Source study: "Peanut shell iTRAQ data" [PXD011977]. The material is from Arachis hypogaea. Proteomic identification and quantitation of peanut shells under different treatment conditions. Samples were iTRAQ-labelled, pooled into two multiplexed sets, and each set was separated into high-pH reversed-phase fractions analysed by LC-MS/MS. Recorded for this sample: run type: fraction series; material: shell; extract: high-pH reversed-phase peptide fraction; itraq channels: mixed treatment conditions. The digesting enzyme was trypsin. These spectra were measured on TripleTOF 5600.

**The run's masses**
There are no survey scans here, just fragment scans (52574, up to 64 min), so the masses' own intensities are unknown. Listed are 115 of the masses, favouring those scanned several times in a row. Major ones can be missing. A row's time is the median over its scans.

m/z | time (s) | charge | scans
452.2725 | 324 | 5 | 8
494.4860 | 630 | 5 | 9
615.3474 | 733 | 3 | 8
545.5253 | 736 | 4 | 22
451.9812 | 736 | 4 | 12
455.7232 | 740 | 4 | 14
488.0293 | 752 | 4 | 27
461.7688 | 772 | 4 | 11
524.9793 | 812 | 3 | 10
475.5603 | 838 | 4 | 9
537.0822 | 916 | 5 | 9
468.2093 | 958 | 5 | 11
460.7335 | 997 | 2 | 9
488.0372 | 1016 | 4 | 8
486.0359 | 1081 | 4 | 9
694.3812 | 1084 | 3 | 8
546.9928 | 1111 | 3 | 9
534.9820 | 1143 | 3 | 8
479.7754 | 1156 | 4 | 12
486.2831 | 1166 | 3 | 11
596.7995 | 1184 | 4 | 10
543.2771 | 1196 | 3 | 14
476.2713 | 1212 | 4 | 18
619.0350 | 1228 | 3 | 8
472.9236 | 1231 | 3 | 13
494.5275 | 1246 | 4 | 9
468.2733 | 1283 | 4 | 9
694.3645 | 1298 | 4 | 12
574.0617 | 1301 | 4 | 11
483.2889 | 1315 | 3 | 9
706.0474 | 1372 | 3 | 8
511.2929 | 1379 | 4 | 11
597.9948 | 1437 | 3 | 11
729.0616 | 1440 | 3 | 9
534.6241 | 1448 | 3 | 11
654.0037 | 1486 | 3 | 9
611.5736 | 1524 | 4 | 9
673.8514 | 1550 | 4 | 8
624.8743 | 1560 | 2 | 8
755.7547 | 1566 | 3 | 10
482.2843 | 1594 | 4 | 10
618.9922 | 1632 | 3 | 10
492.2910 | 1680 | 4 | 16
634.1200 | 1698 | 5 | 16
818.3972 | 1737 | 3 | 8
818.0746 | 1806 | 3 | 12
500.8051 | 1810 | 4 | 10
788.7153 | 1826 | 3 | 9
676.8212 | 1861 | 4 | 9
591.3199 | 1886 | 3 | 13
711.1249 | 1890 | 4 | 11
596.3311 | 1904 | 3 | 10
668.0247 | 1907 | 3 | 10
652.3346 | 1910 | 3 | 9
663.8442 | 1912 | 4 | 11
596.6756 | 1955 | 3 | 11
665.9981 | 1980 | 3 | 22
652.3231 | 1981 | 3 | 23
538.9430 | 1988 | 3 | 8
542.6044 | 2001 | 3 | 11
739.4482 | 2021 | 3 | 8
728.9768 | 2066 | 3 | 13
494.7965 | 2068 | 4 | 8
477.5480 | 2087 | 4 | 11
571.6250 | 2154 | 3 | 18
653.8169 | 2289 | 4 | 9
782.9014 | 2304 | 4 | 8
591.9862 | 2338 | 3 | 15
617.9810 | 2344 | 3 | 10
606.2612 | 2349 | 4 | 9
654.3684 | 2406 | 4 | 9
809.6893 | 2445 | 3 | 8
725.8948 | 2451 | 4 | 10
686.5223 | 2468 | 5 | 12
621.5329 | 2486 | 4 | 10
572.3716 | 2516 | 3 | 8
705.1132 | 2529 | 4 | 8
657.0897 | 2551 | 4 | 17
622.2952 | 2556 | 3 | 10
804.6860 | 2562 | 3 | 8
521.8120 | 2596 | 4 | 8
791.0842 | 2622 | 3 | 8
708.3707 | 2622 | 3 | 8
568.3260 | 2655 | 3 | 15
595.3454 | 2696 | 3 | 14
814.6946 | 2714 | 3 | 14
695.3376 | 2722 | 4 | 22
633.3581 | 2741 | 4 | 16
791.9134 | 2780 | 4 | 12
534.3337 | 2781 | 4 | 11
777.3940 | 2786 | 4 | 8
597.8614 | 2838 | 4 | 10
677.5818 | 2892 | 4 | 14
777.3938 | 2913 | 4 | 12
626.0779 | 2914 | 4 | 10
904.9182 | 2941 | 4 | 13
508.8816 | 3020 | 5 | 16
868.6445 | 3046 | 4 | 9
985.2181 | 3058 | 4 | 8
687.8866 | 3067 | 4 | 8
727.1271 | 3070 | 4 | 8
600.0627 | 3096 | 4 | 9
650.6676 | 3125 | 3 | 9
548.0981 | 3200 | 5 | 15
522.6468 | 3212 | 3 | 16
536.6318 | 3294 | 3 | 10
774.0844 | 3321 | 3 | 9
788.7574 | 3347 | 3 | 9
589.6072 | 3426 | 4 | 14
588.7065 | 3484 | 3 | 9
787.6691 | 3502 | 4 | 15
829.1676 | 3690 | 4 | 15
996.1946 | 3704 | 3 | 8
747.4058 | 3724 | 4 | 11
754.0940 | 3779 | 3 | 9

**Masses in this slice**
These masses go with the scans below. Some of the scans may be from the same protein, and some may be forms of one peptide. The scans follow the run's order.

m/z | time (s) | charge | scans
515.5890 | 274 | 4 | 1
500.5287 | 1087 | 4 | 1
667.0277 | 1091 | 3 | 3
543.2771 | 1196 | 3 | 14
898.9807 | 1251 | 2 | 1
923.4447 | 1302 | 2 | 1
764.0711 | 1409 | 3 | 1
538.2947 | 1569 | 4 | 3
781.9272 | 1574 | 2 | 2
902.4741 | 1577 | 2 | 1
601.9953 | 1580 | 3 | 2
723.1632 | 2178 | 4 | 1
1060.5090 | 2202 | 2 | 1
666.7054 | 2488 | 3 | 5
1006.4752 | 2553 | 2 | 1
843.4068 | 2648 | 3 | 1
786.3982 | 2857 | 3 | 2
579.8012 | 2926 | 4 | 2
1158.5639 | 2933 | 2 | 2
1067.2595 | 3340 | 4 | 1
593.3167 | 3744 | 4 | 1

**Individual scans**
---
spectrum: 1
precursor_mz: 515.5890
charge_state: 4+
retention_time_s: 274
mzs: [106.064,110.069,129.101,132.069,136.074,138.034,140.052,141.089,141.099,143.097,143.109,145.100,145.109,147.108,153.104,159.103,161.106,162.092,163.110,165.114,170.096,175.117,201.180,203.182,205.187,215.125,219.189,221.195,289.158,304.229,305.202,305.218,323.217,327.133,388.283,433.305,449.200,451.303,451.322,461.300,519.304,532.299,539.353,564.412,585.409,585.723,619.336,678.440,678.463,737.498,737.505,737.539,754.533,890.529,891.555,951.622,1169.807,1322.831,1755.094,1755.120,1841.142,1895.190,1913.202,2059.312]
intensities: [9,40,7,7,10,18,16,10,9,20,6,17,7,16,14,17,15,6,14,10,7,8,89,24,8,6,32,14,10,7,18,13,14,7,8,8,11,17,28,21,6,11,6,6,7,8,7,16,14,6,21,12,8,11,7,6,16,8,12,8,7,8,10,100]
Suggested sequence: (itraq8)-K(itraq8)K(itraq8)PN(deam)NIK(itraq8) 0.35; or (itraq8)-K(itraq8)K(itraq8)PNNIK(itraq8) selected as M+1 0.15
Marked peaks, taking the likeliest candidate:
451.32  y(1)
564.41  y(2)
678.44  y(3)
890.53  y(5)
1322.83  y(6)
737.51  b(1)
1169.81  b(2)
585.41  b(2)²⁺
461.30  b(4)³⁺
433.31  y(1)-H2O

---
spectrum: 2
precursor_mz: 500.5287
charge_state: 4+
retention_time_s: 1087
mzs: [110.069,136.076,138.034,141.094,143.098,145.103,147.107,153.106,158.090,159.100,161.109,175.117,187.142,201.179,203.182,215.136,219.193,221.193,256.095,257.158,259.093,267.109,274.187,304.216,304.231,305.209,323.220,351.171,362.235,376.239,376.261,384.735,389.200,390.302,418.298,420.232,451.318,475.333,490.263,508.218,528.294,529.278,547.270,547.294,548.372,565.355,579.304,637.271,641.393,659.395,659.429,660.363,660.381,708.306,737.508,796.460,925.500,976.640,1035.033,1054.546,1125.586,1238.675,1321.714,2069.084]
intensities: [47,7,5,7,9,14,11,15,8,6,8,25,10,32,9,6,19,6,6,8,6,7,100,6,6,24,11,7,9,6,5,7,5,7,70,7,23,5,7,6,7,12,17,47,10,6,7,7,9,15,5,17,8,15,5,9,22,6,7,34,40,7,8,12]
Suggested sequence: (itraq8)-LPGSHEEALTIGTDVR 0.99
Marked peaks:
175.12  y(1)
274.19  y(2)
490.26  y(4)
547.29  y(5)
660.36  y(6)
418.30  b(1)
659.40  b(4)
796.46  b(5)
925.50  b(6)
1054.55  b(7)
1125.59  b(8)
1238.68  b(9)
158.09  y(1)-NH3
257.16  y(2)-NH3
529.28  y(5)-H2O
641.39  b(4)-H2O
1321.71  b(10)-H2O
390.30  a(1)
187.14  internal LT-CO
215.14  internal LT
259.09  internal EE
267.11  internal HE
110.07  immonium H

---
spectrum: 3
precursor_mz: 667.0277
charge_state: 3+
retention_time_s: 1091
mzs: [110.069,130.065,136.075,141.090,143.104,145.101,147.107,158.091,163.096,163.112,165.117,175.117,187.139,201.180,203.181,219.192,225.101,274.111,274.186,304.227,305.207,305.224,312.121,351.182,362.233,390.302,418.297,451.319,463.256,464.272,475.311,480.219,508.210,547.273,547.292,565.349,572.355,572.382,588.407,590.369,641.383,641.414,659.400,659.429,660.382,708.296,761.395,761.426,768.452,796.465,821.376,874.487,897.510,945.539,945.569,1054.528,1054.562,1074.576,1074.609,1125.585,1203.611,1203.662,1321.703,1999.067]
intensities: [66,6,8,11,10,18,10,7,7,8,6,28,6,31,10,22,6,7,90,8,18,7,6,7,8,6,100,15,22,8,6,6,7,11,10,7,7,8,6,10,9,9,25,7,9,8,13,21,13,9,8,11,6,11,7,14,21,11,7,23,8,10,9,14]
The same neutral mass as scan 2, at another charge and at about the same time. The peaks in common include that scan's b(1), b(4), b(5), b(7), b(8), y(1), y(2) and y(5).
Suggested sequence: (itraq8)-LPGSHEEALTIGTDVR 0.99
Marked peaks:
175.12  y(1)
274.19  y(2)
547.29  y(5)
761.43  y(7)
874.49  y(8)
945.54  y(9)
1074.58  y(10)
1203.61  y(11)
418.30  b(1)
572.38  b(3)
659.40  b(4)
796.47  b(5)
463.26  b(6)²⁺
1054.56  b(7)
1125.59  b(8)
158.09  y(1)-NH3
464.27  y(9)-H2O²⁺
641.38  b(4)-H2O
1321.70  b(10)-H2O
390.30  a(1)
1999.07  precursor
110.07  immonium H

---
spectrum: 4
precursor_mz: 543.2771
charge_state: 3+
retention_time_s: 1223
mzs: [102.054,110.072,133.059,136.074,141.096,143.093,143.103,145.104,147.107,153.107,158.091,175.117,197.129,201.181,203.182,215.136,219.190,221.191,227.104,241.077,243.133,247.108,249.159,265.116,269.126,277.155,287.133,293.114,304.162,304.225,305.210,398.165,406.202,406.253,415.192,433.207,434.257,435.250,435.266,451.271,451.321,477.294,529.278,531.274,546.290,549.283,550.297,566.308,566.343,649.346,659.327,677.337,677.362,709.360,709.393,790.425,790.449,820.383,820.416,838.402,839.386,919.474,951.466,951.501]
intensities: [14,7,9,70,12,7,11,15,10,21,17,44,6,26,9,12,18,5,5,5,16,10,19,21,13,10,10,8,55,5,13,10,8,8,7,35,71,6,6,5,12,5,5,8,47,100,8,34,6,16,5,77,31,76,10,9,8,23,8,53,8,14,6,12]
Suggested sequence: (itraq8)-EDQLEYLEER 0.99
Marked peaks:
175.12  y(1)
304.16  y(2)
433.21  y(3)
546.29  y(4)
709.36  y(5)
838.40  y(6)
951.47  y(7)
434.26  b(1)
549.28  b(2)
677.34  b(3)
790.43  b(4)
919.47  b(5)
158.09  y(1)-NH3
287.13  y(2)-NH3
415.19  y(3)-H2O
820.38  y(6)-H2O
531.27  b(2)-H2O
659.33  b(3)-H2O
406.25  a(1)
649.35  a(3)
243.13  internal LE
249.16  internal YL-CO
277.16  internal YL
293.11  internal EY
136.07  immonium Y

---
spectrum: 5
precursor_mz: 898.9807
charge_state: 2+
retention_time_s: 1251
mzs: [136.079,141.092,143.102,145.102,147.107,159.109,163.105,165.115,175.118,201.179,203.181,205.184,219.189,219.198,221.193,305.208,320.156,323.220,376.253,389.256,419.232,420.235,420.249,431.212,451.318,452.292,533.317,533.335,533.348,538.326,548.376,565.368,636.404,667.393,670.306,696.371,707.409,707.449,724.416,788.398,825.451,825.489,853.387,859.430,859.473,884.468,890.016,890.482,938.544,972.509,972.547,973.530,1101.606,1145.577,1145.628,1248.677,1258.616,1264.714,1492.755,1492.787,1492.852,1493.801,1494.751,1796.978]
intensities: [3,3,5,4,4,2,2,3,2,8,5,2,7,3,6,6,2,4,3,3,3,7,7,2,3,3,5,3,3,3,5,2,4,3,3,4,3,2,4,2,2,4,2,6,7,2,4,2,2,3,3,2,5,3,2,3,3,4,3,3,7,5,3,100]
Suggested sequence: (itraq8)-DIYYITGESK(itraq8) 0.90
Marked peaks:
451.32  y(1)
667.39  y(3)
724.42  y(4)
825.45  y(5)
938.54  y(6)
1101.61  y(7)
420.24  b(1)
533.32  b(2)
972.55  b(5)
890.48  precursor-NH3²⁺
1796.98  precursor

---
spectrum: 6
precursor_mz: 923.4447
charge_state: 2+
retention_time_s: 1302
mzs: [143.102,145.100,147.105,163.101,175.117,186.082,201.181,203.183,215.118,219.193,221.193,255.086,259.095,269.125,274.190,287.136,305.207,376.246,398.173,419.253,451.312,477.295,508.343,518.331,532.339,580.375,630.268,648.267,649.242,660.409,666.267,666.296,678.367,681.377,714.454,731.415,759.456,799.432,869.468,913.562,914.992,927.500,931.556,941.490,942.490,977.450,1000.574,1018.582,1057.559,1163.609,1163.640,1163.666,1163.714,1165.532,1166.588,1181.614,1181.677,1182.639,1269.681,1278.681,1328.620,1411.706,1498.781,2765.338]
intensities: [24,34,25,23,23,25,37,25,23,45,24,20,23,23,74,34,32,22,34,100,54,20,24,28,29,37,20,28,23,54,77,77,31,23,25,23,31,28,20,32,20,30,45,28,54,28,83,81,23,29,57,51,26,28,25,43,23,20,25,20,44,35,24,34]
Suggested sequence: (itraq8)-NVYSTPSDFAADVR 0.99
Marked peaks:
175.12  y(1)
274.19  y(2)
678.37  y(6)
977.45  y(9)
1165.53  y(11)
1328.62  y(12)
419.25  b(1)
518.33  b(2)
681.38  b(3)
869.47  b(5)

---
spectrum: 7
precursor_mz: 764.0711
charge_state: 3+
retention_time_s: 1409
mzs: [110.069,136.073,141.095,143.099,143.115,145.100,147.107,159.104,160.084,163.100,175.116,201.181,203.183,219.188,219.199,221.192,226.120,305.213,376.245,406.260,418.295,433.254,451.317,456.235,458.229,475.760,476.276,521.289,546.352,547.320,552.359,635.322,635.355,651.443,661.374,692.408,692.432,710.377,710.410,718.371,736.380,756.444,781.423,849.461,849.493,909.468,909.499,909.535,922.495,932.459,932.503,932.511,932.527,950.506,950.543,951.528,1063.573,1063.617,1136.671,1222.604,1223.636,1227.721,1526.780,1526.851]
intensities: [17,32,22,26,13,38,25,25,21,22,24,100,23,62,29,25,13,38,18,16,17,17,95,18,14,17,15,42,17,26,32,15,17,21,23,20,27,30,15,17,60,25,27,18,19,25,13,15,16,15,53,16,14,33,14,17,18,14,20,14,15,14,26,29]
Suggested sequence: (itraq8)-TN(deam)NTLTIVDSGIGM(ox)TK(itraq8) 0.90; or (itraq8)-TNN(deam)TLTIVDSGIGM(ox)TK(itraq8) 0.05
Marked peaks, taking the likeliest candidate:
451.32  y(1)
552.36  y(2)
406.26  b(1)
521.29  b(2)
635.32  b(3)
736.38  b(4)
849.46  b(5)
950.51  b(6)
1063.57  b(7)
909.50  y(6)-NH3
718.37  b(4)-H2O
932.50  b(6)-H2O
305.21  cleaved tag

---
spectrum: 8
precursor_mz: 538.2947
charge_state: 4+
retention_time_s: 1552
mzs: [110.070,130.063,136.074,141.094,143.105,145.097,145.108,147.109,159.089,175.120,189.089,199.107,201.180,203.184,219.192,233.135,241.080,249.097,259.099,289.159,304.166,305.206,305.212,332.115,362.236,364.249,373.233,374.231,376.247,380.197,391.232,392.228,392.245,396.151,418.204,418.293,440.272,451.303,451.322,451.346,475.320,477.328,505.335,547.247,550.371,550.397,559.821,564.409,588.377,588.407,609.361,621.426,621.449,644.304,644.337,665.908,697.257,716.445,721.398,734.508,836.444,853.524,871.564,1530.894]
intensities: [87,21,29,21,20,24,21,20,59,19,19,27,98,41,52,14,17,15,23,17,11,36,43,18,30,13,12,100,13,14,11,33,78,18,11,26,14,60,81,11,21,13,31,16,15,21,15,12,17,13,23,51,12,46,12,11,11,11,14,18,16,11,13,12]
Suggested sequence: (itraq8)-SLTNDWEEHLAVK(itraq8) 0.99
Marked peaks:
451.32  y(1)
550.40  y(2)
621.43  y(3)
734.51  y(4)
871.56  y(5)
392.25  b(1)
505.34  b(2)
588.38  b(3)-H2O
364.25  a(1)
477.33  a(2)
380.20  internal EHL
396.15  internal EEH
110.07  immonium H
159.09  immonium W
305.21  cleaved tag

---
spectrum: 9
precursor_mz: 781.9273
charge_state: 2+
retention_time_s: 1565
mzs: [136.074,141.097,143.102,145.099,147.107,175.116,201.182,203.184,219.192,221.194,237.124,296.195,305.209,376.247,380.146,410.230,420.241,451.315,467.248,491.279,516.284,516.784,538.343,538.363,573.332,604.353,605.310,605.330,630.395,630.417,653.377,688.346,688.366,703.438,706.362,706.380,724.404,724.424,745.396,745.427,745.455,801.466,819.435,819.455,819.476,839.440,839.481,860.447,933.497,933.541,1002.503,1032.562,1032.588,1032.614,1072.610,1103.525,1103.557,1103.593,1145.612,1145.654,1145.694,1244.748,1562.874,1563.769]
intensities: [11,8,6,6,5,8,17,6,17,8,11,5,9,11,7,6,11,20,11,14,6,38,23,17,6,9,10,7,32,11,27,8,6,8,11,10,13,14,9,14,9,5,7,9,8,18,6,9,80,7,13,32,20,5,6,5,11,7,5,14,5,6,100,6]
Suggested sequence: (itraq8)-ADLVN(deam)N(deam)LGTIAR 0.99
Marked peaks:
175.12  y(1)
630.40  y(6)
745.43  y(7)
860.45  y(8)
1072.61  y(10)
376.25  b(1)
491.28  b(2)
604.35  b(3)
703.44  b(4)
933.50  b(6)
1103.59  b(8)
1562.87  precursor

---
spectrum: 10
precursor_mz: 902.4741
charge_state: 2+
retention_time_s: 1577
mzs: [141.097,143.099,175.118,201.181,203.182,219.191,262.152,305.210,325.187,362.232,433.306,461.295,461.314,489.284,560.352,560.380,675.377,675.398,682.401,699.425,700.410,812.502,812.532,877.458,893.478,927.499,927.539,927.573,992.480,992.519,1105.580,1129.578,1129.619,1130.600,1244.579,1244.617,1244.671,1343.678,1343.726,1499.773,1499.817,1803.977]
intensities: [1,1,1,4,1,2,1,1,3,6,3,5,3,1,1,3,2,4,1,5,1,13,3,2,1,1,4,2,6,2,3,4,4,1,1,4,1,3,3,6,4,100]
Suggested sequence: (itraq8)-GVVDSDDLPLNISR 0.99
Marked peaks:
175.12  y(1)
262.15  y(2)
489.28  y(4)
699.43  y(6)
812.50  y(7)
927.54  y(8)
1129.58  y(10)
1244.62  y(11)
1343.68  y(12)
362.23  b(1)
461.30  b(2)
560.38  b(3)
675.40  b(4)
877.46  b(6)
992.48  b(7)
1105.58  b(8)
682.40  y(6)-NH3
433.31  a(2)
893.48  precursor-H2O²⁺
1803.98  precursor
325.19  internal PLN

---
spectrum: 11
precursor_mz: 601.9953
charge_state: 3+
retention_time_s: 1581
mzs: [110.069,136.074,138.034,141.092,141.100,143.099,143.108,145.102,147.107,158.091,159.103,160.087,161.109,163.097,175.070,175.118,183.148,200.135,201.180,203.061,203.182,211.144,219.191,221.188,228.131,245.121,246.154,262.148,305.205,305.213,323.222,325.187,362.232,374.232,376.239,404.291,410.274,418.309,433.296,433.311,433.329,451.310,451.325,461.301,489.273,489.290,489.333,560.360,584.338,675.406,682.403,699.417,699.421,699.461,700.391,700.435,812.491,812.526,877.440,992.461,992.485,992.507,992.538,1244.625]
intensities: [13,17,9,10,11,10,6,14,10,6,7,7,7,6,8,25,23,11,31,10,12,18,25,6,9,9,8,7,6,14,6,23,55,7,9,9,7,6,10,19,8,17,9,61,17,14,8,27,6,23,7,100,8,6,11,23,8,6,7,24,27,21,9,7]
Same neutral mass as scan 10, in a different charge state and at about the same time. Recurring here: scan 10's b(6), b(7), y(1), y(2), y(4), y(6), y(7) and y(11).
Suggested sequence: (itraq8)-GVVDSDDLPLNISR 0.99
Marked peaks:
175.12  y(1)
262.15  y(2)
489.27  y(4)
699.42  y(6)
812.49  y(7)
1244.63  y(11)
362.23  b(1)
461.30  b(2)
560.36  b(3)
675.41  b(4)
877.44  b(6)
992.49  b(7)
158.09  y(1)-NH3
245.12  y(2)-NH3
584.34  y(5)-H2O
433.31  a(2)
183.15  internal LP-CO
211.14  internal LP
228.13  internal LN
325.19  internal PLN
305.21  cleaved tag

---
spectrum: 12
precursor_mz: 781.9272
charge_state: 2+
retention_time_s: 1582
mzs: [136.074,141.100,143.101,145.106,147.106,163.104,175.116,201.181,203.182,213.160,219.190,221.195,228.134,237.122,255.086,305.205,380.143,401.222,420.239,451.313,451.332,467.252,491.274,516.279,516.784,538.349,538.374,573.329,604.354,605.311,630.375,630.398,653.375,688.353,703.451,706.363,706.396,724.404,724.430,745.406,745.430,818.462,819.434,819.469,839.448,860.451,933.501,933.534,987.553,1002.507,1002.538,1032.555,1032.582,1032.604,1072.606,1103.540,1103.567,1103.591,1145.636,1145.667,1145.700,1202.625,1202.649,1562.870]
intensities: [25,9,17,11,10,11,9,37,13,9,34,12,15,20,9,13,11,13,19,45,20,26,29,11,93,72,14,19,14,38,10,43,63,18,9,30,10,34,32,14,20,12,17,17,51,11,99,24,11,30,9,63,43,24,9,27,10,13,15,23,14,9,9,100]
Same precursor as scan 9 and at about the same time. Recurring here: scan 9's b(3), b(6), b(8), y(1), y(6), y(7), y(8) and y(10).
Suggested sequence: (itraq8)-ADLVN(deam)N(deam)LGTIAR 0.99
Marked peaks:
175.12  y(1)
630.40  y(6)
745.43  y(7)
860.45  y(8)
1072.61  y(10)
491.27  b(2)
604.35  b(3)
818.46  b(5)
933.50  b(6)
1103.59  b(8)
1562.87  precursor

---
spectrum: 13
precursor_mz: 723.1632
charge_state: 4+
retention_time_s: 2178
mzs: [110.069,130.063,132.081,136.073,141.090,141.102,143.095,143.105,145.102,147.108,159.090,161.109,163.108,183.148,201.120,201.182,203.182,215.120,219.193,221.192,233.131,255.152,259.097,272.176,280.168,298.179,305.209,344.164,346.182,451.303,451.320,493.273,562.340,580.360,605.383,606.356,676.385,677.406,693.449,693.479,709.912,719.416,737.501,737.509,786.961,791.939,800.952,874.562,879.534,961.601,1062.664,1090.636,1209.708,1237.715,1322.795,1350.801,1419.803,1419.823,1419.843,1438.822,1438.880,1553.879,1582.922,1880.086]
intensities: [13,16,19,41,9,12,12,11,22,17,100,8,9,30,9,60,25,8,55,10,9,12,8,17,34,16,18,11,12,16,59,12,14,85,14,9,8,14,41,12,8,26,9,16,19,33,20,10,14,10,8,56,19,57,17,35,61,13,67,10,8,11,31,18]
Suggested sequence: (itraq8)-K(itraq8)HSEFISYPISLWIEK(itraq8) 0.99
Marked peaks:
451.32  y(1)
580.36  y(2)
693.45  y(3)
879.53  y(4)
737.51  b(1)
874.56  b(2)
961.60  b(3)
1090.64  b(4)
1237.72  b(5)
1350.80  b(6)
719.42  b(7)²⁺
800.95  b(8)²⁺
562.34  y(2)-H2O
1419.82  b(7)-H2O
791.94  b(8)-H2O²⁺
1880.09  b(11)-H2O
1322.80  a(6)
110.07  immonium H
159.09  immonium W

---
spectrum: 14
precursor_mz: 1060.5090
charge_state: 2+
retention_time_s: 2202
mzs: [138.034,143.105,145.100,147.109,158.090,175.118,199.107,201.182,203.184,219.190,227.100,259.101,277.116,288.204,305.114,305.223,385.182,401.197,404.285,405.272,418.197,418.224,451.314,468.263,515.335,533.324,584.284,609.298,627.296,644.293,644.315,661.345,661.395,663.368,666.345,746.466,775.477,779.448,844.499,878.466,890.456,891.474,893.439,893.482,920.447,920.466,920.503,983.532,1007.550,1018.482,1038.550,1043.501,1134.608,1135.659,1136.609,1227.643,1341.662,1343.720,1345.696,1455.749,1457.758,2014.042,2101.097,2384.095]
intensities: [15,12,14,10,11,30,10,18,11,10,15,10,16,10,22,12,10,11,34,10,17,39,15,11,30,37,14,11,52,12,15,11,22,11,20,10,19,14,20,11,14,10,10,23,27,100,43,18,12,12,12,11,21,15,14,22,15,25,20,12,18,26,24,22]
Suggested sequence: (itraq8)-TMEINPENPIMEELR 0.90
Marked peaks:
175.12  y(1)
288.20  y(2)
1341.66  y(11)
666.35  b(3)
893.48  b(5)
158.09  y(1)-NH3

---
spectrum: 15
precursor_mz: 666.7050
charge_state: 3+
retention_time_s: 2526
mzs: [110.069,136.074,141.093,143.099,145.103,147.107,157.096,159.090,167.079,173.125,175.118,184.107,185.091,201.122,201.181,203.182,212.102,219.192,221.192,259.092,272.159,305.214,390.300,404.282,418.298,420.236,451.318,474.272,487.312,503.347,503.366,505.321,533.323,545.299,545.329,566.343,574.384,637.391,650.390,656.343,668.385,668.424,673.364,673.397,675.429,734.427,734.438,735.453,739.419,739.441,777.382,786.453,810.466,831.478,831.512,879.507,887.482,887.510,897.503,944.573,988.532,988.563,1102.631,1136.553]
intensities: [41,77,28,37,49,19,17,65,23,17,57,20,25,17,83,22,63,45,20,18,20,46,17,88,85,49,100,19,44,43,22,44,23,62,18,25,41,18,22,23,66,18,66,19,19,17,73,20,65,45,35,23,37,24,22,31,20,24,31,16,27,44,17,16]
Suggested sequence: unknown

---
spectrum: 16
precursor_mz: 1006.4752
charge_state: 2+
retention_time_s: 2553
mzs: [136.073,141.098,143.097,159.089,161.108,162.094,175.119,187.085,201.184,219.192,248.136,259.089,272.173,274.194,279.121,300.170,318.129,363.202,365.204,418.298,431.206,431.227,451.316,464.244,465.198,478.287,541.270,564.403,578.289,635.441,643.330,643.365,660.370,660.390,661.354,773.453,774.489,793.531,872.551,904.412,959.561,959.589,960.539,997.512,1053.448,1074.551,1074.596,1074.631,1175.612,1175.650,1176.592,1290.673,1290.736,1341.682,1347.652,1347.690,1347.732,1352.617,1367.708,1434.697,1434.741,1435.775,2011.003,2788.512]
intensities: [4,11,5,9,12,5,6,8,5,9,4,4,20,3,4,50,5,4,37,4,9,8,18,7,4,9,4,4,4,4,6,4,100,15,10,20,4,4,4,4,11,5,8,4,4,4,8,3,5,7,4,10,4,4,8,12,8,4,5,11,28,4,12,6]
Suggested sequence: IWMFSGDTDSVIPVTSTR 0.50; or IWMFSGDTDSVLPVTSTR 0.50
Marked peaks, taking the likeliest candidate:
175.12  y(1)
363.20  y(3)
464.24  y(4)
660.37  y(6)
773.45  y(7)
959.56  y(9)
1074.60  y(10)
1175.61  y(11)
1290.67  y(12)
1347.69  y(13)
1434.70  y(14)
300.17  b(2)
431.21  b(3)
578.29  b(4)
1053.45  b(9)
1352.62  b(12)
643.33  y(6)-NH3
272.17  a(2)
318.13  internal WM
465.20  internal WMF

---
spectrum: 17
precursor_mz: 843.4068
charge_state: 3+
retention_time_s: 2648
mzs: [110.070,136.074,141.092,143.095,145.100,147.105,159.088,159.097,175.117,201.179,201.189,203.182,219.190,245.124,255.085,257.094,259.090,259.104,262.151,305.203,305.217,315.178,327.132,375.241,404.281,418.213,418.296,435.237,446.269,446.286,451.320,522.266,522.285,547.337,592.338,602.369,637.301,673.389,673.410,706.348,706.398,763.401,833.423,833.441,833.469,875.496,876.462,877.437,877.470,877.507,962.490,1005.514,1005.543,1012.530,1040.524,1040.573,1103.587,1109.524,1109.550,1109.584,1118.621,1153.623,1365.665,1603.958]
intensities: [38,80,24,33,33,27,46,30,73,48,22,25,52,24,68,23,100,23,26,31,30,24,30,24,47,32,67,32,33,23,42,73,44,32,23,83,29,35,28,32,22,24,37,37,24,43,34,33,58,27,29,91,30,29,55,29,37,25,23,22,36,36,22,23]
Suggested sequence: (itraq8)-SAENLGELLMGDQIDN(deam)SPYR selected as M+1 0.40
Marked peaks:
175.12  y(1)
435.24  y(3)
522.27  y(4)
637.30  y(5)
876.46  b(6)
1005.51  b(7)
1118.62  b(8)
418.21  y(3)-NH3
136.07  immonium Y
877.47  b(6) M+1

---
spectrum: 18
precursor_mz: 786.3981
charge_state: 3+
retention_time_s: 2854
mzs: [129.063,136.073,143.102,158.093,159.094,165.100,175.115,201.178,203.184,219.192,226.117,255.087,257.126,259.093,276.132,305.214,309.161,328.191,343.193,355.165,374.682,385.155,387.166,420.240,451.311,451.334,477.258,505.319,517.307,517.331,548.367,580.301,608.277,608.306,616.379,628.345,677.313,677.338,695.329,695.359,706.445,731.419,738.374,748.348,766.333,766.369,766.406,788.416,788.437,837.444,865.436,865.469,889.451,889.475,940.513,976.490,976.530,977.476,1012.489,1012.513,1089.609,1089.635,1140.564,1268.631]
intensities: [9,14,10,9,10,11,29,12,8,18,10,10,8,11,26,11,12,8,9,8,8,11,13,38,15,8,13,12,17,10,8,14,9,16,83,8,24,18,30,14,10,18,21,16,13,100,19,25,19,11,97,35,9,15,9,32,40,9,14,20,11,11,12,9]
Suggested sequence: (itraq8)-DGMSAVFQQLSTGN(deam)VTAGLR 0.99
Marked peaks:
517.31  y(5)
616.38  y(6)
788.42  y(8)
889.48  y(9)
976.49  y(10)
1089.61  y(11)
420.24  b(1)
477.26  b(2)
608.31  b(3)
695.33  b(4)
766.37  b(5)
865.44  b(6)
1012.51  b(7)
1140.56  b(8)
1268.63  b(9)
158.09  y(1)-NH3
738.37  y(14)-NH3²⁺
677.31  b(4)-H2O
748.35  b(5)-H2O
580.30  a(3)
837.44  a(6)
257.13  internal QQ
276.13  internal FQ
305.21  cleaved tag

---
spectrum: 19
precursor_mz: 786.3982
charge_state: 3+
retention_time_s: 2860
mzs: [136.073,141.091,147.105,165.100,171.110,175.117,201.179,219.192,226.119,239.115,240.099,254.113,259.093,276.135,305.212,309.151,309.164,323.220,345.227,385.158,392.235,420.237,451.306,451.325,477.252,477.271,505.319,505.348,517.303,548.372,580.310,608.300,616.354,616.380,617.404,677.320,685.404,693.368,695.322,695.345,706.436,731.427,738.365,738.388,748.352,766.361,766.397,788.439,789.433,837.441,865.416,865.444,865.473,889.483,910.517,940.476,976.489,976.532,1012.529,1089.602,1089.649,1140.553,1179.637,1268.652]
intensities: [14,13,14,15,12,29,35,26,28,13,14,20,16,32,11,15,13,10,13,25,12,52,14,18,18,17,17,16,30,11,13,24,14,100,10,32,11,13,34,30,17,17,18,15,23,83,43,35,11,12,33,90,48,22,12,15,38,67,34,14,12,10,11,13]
Same precursor as scan 18 and at about the same time. Shared peaks include that scan's b(5), b(6), b(8), y(5), y(6), y(9), y(10) and y(11).
Suggested sequence: (itraq8)-DGMSAVFQQLSTGN(deam)VTAGLR 0.98
Marked peaks:
175.12  y(1)
345.23  y(3)
517.30  y(5)
616.38  y(6)
788.44  y(8)
889.48  y(9)
976.49  y(10)
1089.60  y(11)
420.24  b(1)
477.25  b(2)
608.30  b(3)
695.35  b(4)
766.36  b(5)
865.44  b(6)
1140.55  b(8)
738.39  y(14)-NH3²⁺
677.32  b(4)-H2O
748.35  b(5)-H2O
580.31  a(3)
837.44  a(6)
276.14  internal FQ
305.21  cleaved tag

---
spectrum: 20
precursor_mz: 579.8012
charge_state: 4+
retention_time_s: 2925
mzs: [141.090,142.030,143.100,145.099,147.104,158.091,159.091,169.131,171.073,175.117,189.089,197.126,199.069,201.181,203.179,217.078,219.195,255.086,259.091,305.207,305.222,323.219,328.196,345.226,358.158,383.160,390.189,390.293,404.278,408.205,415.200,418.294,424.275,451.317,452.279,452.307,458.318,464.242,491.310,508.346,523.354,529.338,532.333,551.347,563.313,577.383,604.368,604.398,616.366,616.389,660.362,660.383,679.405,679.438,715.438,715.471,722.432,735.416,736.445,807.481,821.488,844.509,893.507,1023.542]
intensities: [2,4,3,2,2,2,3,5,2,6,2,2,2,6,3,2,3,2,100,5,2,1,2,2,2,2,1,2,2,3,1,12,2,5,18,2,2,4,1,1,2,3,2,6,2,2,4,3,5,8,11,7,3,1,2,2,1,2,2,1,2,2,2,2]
Suggested sequence: (itraq8)-IWMFSGDTDSVIPVTSTR 0.45; or (itraq8)-IWMFSGDTDSVLPVTSTR 0.45
Marked peaks, taking the likeliest candidate:
175.12  y(1)
464.24  y(4)
563.31  y(5)
660.36  y(6)
418.29  b(1)
604.37  b(2)
735.42  b(3)
158.09  y(1)-NH3
390.29  a(1)
159.09  immonium W

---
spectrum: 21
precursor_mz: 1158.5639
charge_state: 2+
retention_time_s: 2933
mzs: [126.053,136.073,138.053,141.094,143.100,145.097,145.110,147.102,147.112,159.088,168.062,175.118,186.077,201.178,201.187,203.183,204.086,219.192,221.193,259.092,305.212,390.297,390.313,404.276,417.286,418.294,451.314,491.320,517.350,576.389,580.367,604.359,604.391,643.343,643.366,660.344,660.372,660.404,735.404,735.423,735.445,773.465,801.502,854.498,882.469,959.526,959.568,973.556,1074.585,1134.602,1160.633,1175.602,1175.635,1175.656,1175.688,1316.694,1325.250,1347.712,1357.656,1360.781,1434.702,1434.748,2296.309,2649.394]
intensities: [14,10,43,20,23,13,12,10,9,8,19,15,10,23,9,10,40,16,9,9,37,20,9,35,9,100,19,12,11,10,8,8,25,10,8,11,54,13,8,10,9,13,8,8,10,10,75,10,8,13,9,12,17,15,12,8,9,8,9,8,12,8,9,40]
Suggested sequence: (itraq8)-IWMFSGDTDSVIPVTSTR 0.50; or (itraq8)-IWMFSGDTDSVLPVTSTR 0.50
Marked peaks, taking the likeliest candidate:
175.12  y(1)
660.37  y(6)
773.47  y(7)
959.57  y(9)
1074.59  y(10)
1175.64  y(11)
1434.70  y(14)
418.29  b(1)
604.39  b(2)
735.42  b(3)
882.47  b(4)
1357.66  b(9)
643.34  y(6)-NH3
854.50  y(8)-H2O
390.30  a(1)
576.39  a(2)

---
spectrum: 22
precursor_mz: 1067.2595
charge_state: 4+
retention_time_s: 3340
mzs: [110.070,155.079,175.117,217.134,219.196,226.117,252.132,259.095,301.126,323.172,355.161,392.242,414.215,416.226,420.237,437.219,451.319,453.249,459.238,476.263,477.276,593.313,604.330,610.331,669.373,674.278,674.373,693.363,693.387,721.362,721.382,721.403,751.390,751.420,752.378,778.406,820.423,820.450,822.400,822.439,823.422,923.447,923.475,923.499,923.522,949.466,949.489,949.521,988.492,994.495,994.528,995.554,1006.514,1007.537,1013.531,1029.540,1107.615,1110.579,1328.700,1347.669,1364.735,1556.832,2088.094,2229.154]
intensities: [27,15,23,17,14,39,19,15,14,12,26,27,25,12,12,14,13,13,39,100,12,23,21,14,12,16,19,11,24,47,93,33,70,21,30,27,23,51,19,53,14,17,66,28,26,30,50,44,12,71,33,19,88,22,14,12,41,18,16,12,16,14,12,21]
Suggested sequence: (itraq8)-SSGGQVEGPPGANLFIYHIPQEFGDQELATAFQPFGR 0.90
Marked peaks:
175.12  y(1)
476.26  y(4)
604.33  y(5)
751.39  y(6)
822.44  y(7)
923.48  y(8)
994.50  y(9)
1107.62  y(10)
392.24  b(1)
593.31  b(4)
721.38  b(5)
820.45  b(6)
949.49  b(7)
1006.51  b(8)
1328.70  b(12)
2229.15  b(19)
459.24  y(4)-NH3
1347.67  y(12)-NH3
988.49  b(8)-H2O
693.39  a(5)
226.12  internal PQ
323.17  internal PPGA
355.16  internal PQE
414.22  internal IYH
453.25  internal PGANL
674.28  internal PQEFGD
110.07  immonium H

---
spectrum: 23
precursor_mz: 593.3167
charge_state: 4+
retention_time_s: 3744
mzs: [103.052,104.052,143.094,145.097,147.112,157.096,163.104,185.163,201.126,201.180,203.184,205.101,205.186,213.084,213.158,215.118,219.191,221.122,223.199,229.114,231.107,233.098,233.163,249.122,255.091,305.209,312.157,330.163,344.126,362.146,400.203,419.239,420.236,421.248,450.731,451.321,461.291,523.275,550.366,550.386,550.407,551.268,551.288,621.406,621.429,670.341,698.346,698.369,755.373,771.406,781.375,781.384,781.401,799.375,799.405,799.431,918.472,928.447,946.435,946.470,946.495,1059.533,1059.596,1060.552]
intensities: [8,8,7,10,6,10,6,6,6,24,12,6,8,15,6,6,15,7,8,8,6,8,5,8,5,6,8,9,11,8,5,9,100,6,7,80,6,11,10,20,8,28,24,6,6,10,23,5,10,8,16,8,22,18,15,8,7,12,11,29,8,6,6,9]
Suggested sequence: (itraq8)-DMFTFLVETMETAVK(itraq8) 0.99
Marked peaks:
451.32  y(1)
550.39  y(2)
621.43  y(3)
420.24  b(1)
551.29  b(2)
698.35  b(3)
799.41  b(4)
946.47  b(5)
1059.53  b(6)
781.38  b(4)-H2O
928.45  b(5)-H2O
523.28  a(2)
670.34  a(3)
771.41  a(4)
918.47  a(5)
205.10  internal TM-CO
233.10  internal TM
249.12  internal FT
104.05  immonium M

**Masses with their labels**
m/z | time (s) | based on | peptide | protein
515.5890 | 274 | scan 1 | (itraq8)-K(itraq8)K(itraq8)PN(deam)NIK(itraq8) (only a guess) | Histidine kinase/HSP90-like ATPase domain-containing protein (A0A445AND8), if the peptide is right
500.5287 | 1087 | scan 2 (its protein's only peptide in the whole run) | (itraq8)-LPGSHEEALTIGTDVR | phyB (rests on one peptide)
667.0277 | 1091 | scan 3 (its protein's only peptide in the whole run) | (itraq8)-LPGSHEEALTIGTDVR | phyB (rests on one peptide)
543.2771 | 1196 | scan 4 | (itraq8)-EDQLEYLEER | Histidine kinase/HSP90-like ATPase domain-containing protein (A0A445AND8)
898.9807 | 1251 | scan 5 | (itraq8)-DIYYITGESK(itraq8) | Histidine kinase/HSP90-like ATPase domain-containing protein (A0A445AND8)
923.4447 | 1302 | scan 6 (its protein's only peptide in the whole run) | (itraq8)-NVYSTPSDFAADVR | Uncharacterized protein (A0A444WXR4) (rests on one peptide)
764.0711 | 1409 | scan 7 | (itraq8)-TN(deam)NTLTIVDSGIGM(ox)TK(itraq8) (site uncertain) | Histidine kinase/HSP90-like ATPase domain-containing protein (A0A445AND8)
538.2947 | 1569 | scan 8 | (itraq8)-SLTNDWEEHLAVK(itraq8) | Histidine kinase/HSP90-like ATPase domain-containing protein (A0A445AND8)
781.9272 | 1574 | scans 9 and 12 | (itraq8)-ADLVN(deam)N(deam)LGTIAR | Histidine kinase/HSP90-like ATPase domain-containing protein (A0A445AND8)
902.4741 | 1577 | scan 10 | (itraq8)-GVVDSDDLPLNISR | a variant or close relative of Histidine kinase/HSP90-like ATPase domain-containing protein (A0A445AND8)
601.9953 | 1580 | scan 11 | (itraq8)-GVVDSDDLPLNISR | a variant or close relative of Histidine kinase/HSP90-like ATPase domain-containing protein (A0A445AND8)
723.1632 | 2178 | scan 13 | (itraq8)-K(itraq8)HSEFISYPISLWIEK(itraq8) | Histidine kinase/HSP90-like ATPase domain-containing protein (A0A445AND8)
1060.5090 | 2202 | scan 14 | (itraq8)-TMEINPENPIMEELR | Histidine kinase/HSP90-like ATPase domain-containing protein (A0A445AND8)
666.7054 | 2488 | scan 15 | no label | -
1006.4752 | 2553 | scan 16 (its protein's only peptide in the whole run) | IWMFSGDTDSVIPVTSTR (I or L uncertain) | Carboxypeptidase (A0A445EN51) (rests on one peptide)
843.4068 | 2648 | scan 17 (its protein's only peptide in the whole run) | (itraq8)-SAENLGELLMGDQIDN(deam)SPYR selected as M+1 (only a guess) | Transmembrane 9 superfamily member (A0A445DZP6), if the peptide is right (rests on one peptide)
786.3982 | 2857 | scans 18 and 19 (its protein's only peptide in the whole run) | (itraq8)-DGMSAVFQQLSTGN(deam)VTAGLR | Adenylyl cyclase-associated protein (A0A445CE54) (rests on one peptide)
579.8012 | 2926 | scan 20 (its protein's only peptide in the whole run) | (itraq8)-IWMFSGDTDSVIPVTSTR (I or L uncertain) | Carboxypeptidase (A0A445EN51) (rests on one peptide)
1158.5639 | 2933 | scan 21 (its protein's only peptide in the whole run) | (itraq8)-IWMFSGDTDSVIPVTSTR (I or L uncertain) | Carboxypeptidase (A0A445EN51) (rests on one peptide)
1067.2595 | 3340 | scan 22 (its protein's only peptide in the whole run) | (itraq8)-SSGGQVEGPPGANLFIYHIPQEFGDQELATAFQPFGR | RRM domain-containing protein (A0A445CM77) (rests on one peptide)
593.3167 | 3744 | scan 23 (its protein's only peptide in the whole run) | (itraq8)-DMFTFLVETMETAVK(itraq8) | Uncharacterized protein (A0A445EE91) (rests on one peptide)

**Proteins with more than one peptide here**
- Scans 4, 5, 7, 8, 9, 10, 11, 12, 13 and 14: 8 peptides of Histidine kinase/HSP90-like ATPase domain-containing protein (Ahy_B01g052015, A0A445AND8) or of its close relatives. Scan 1 may belong here too.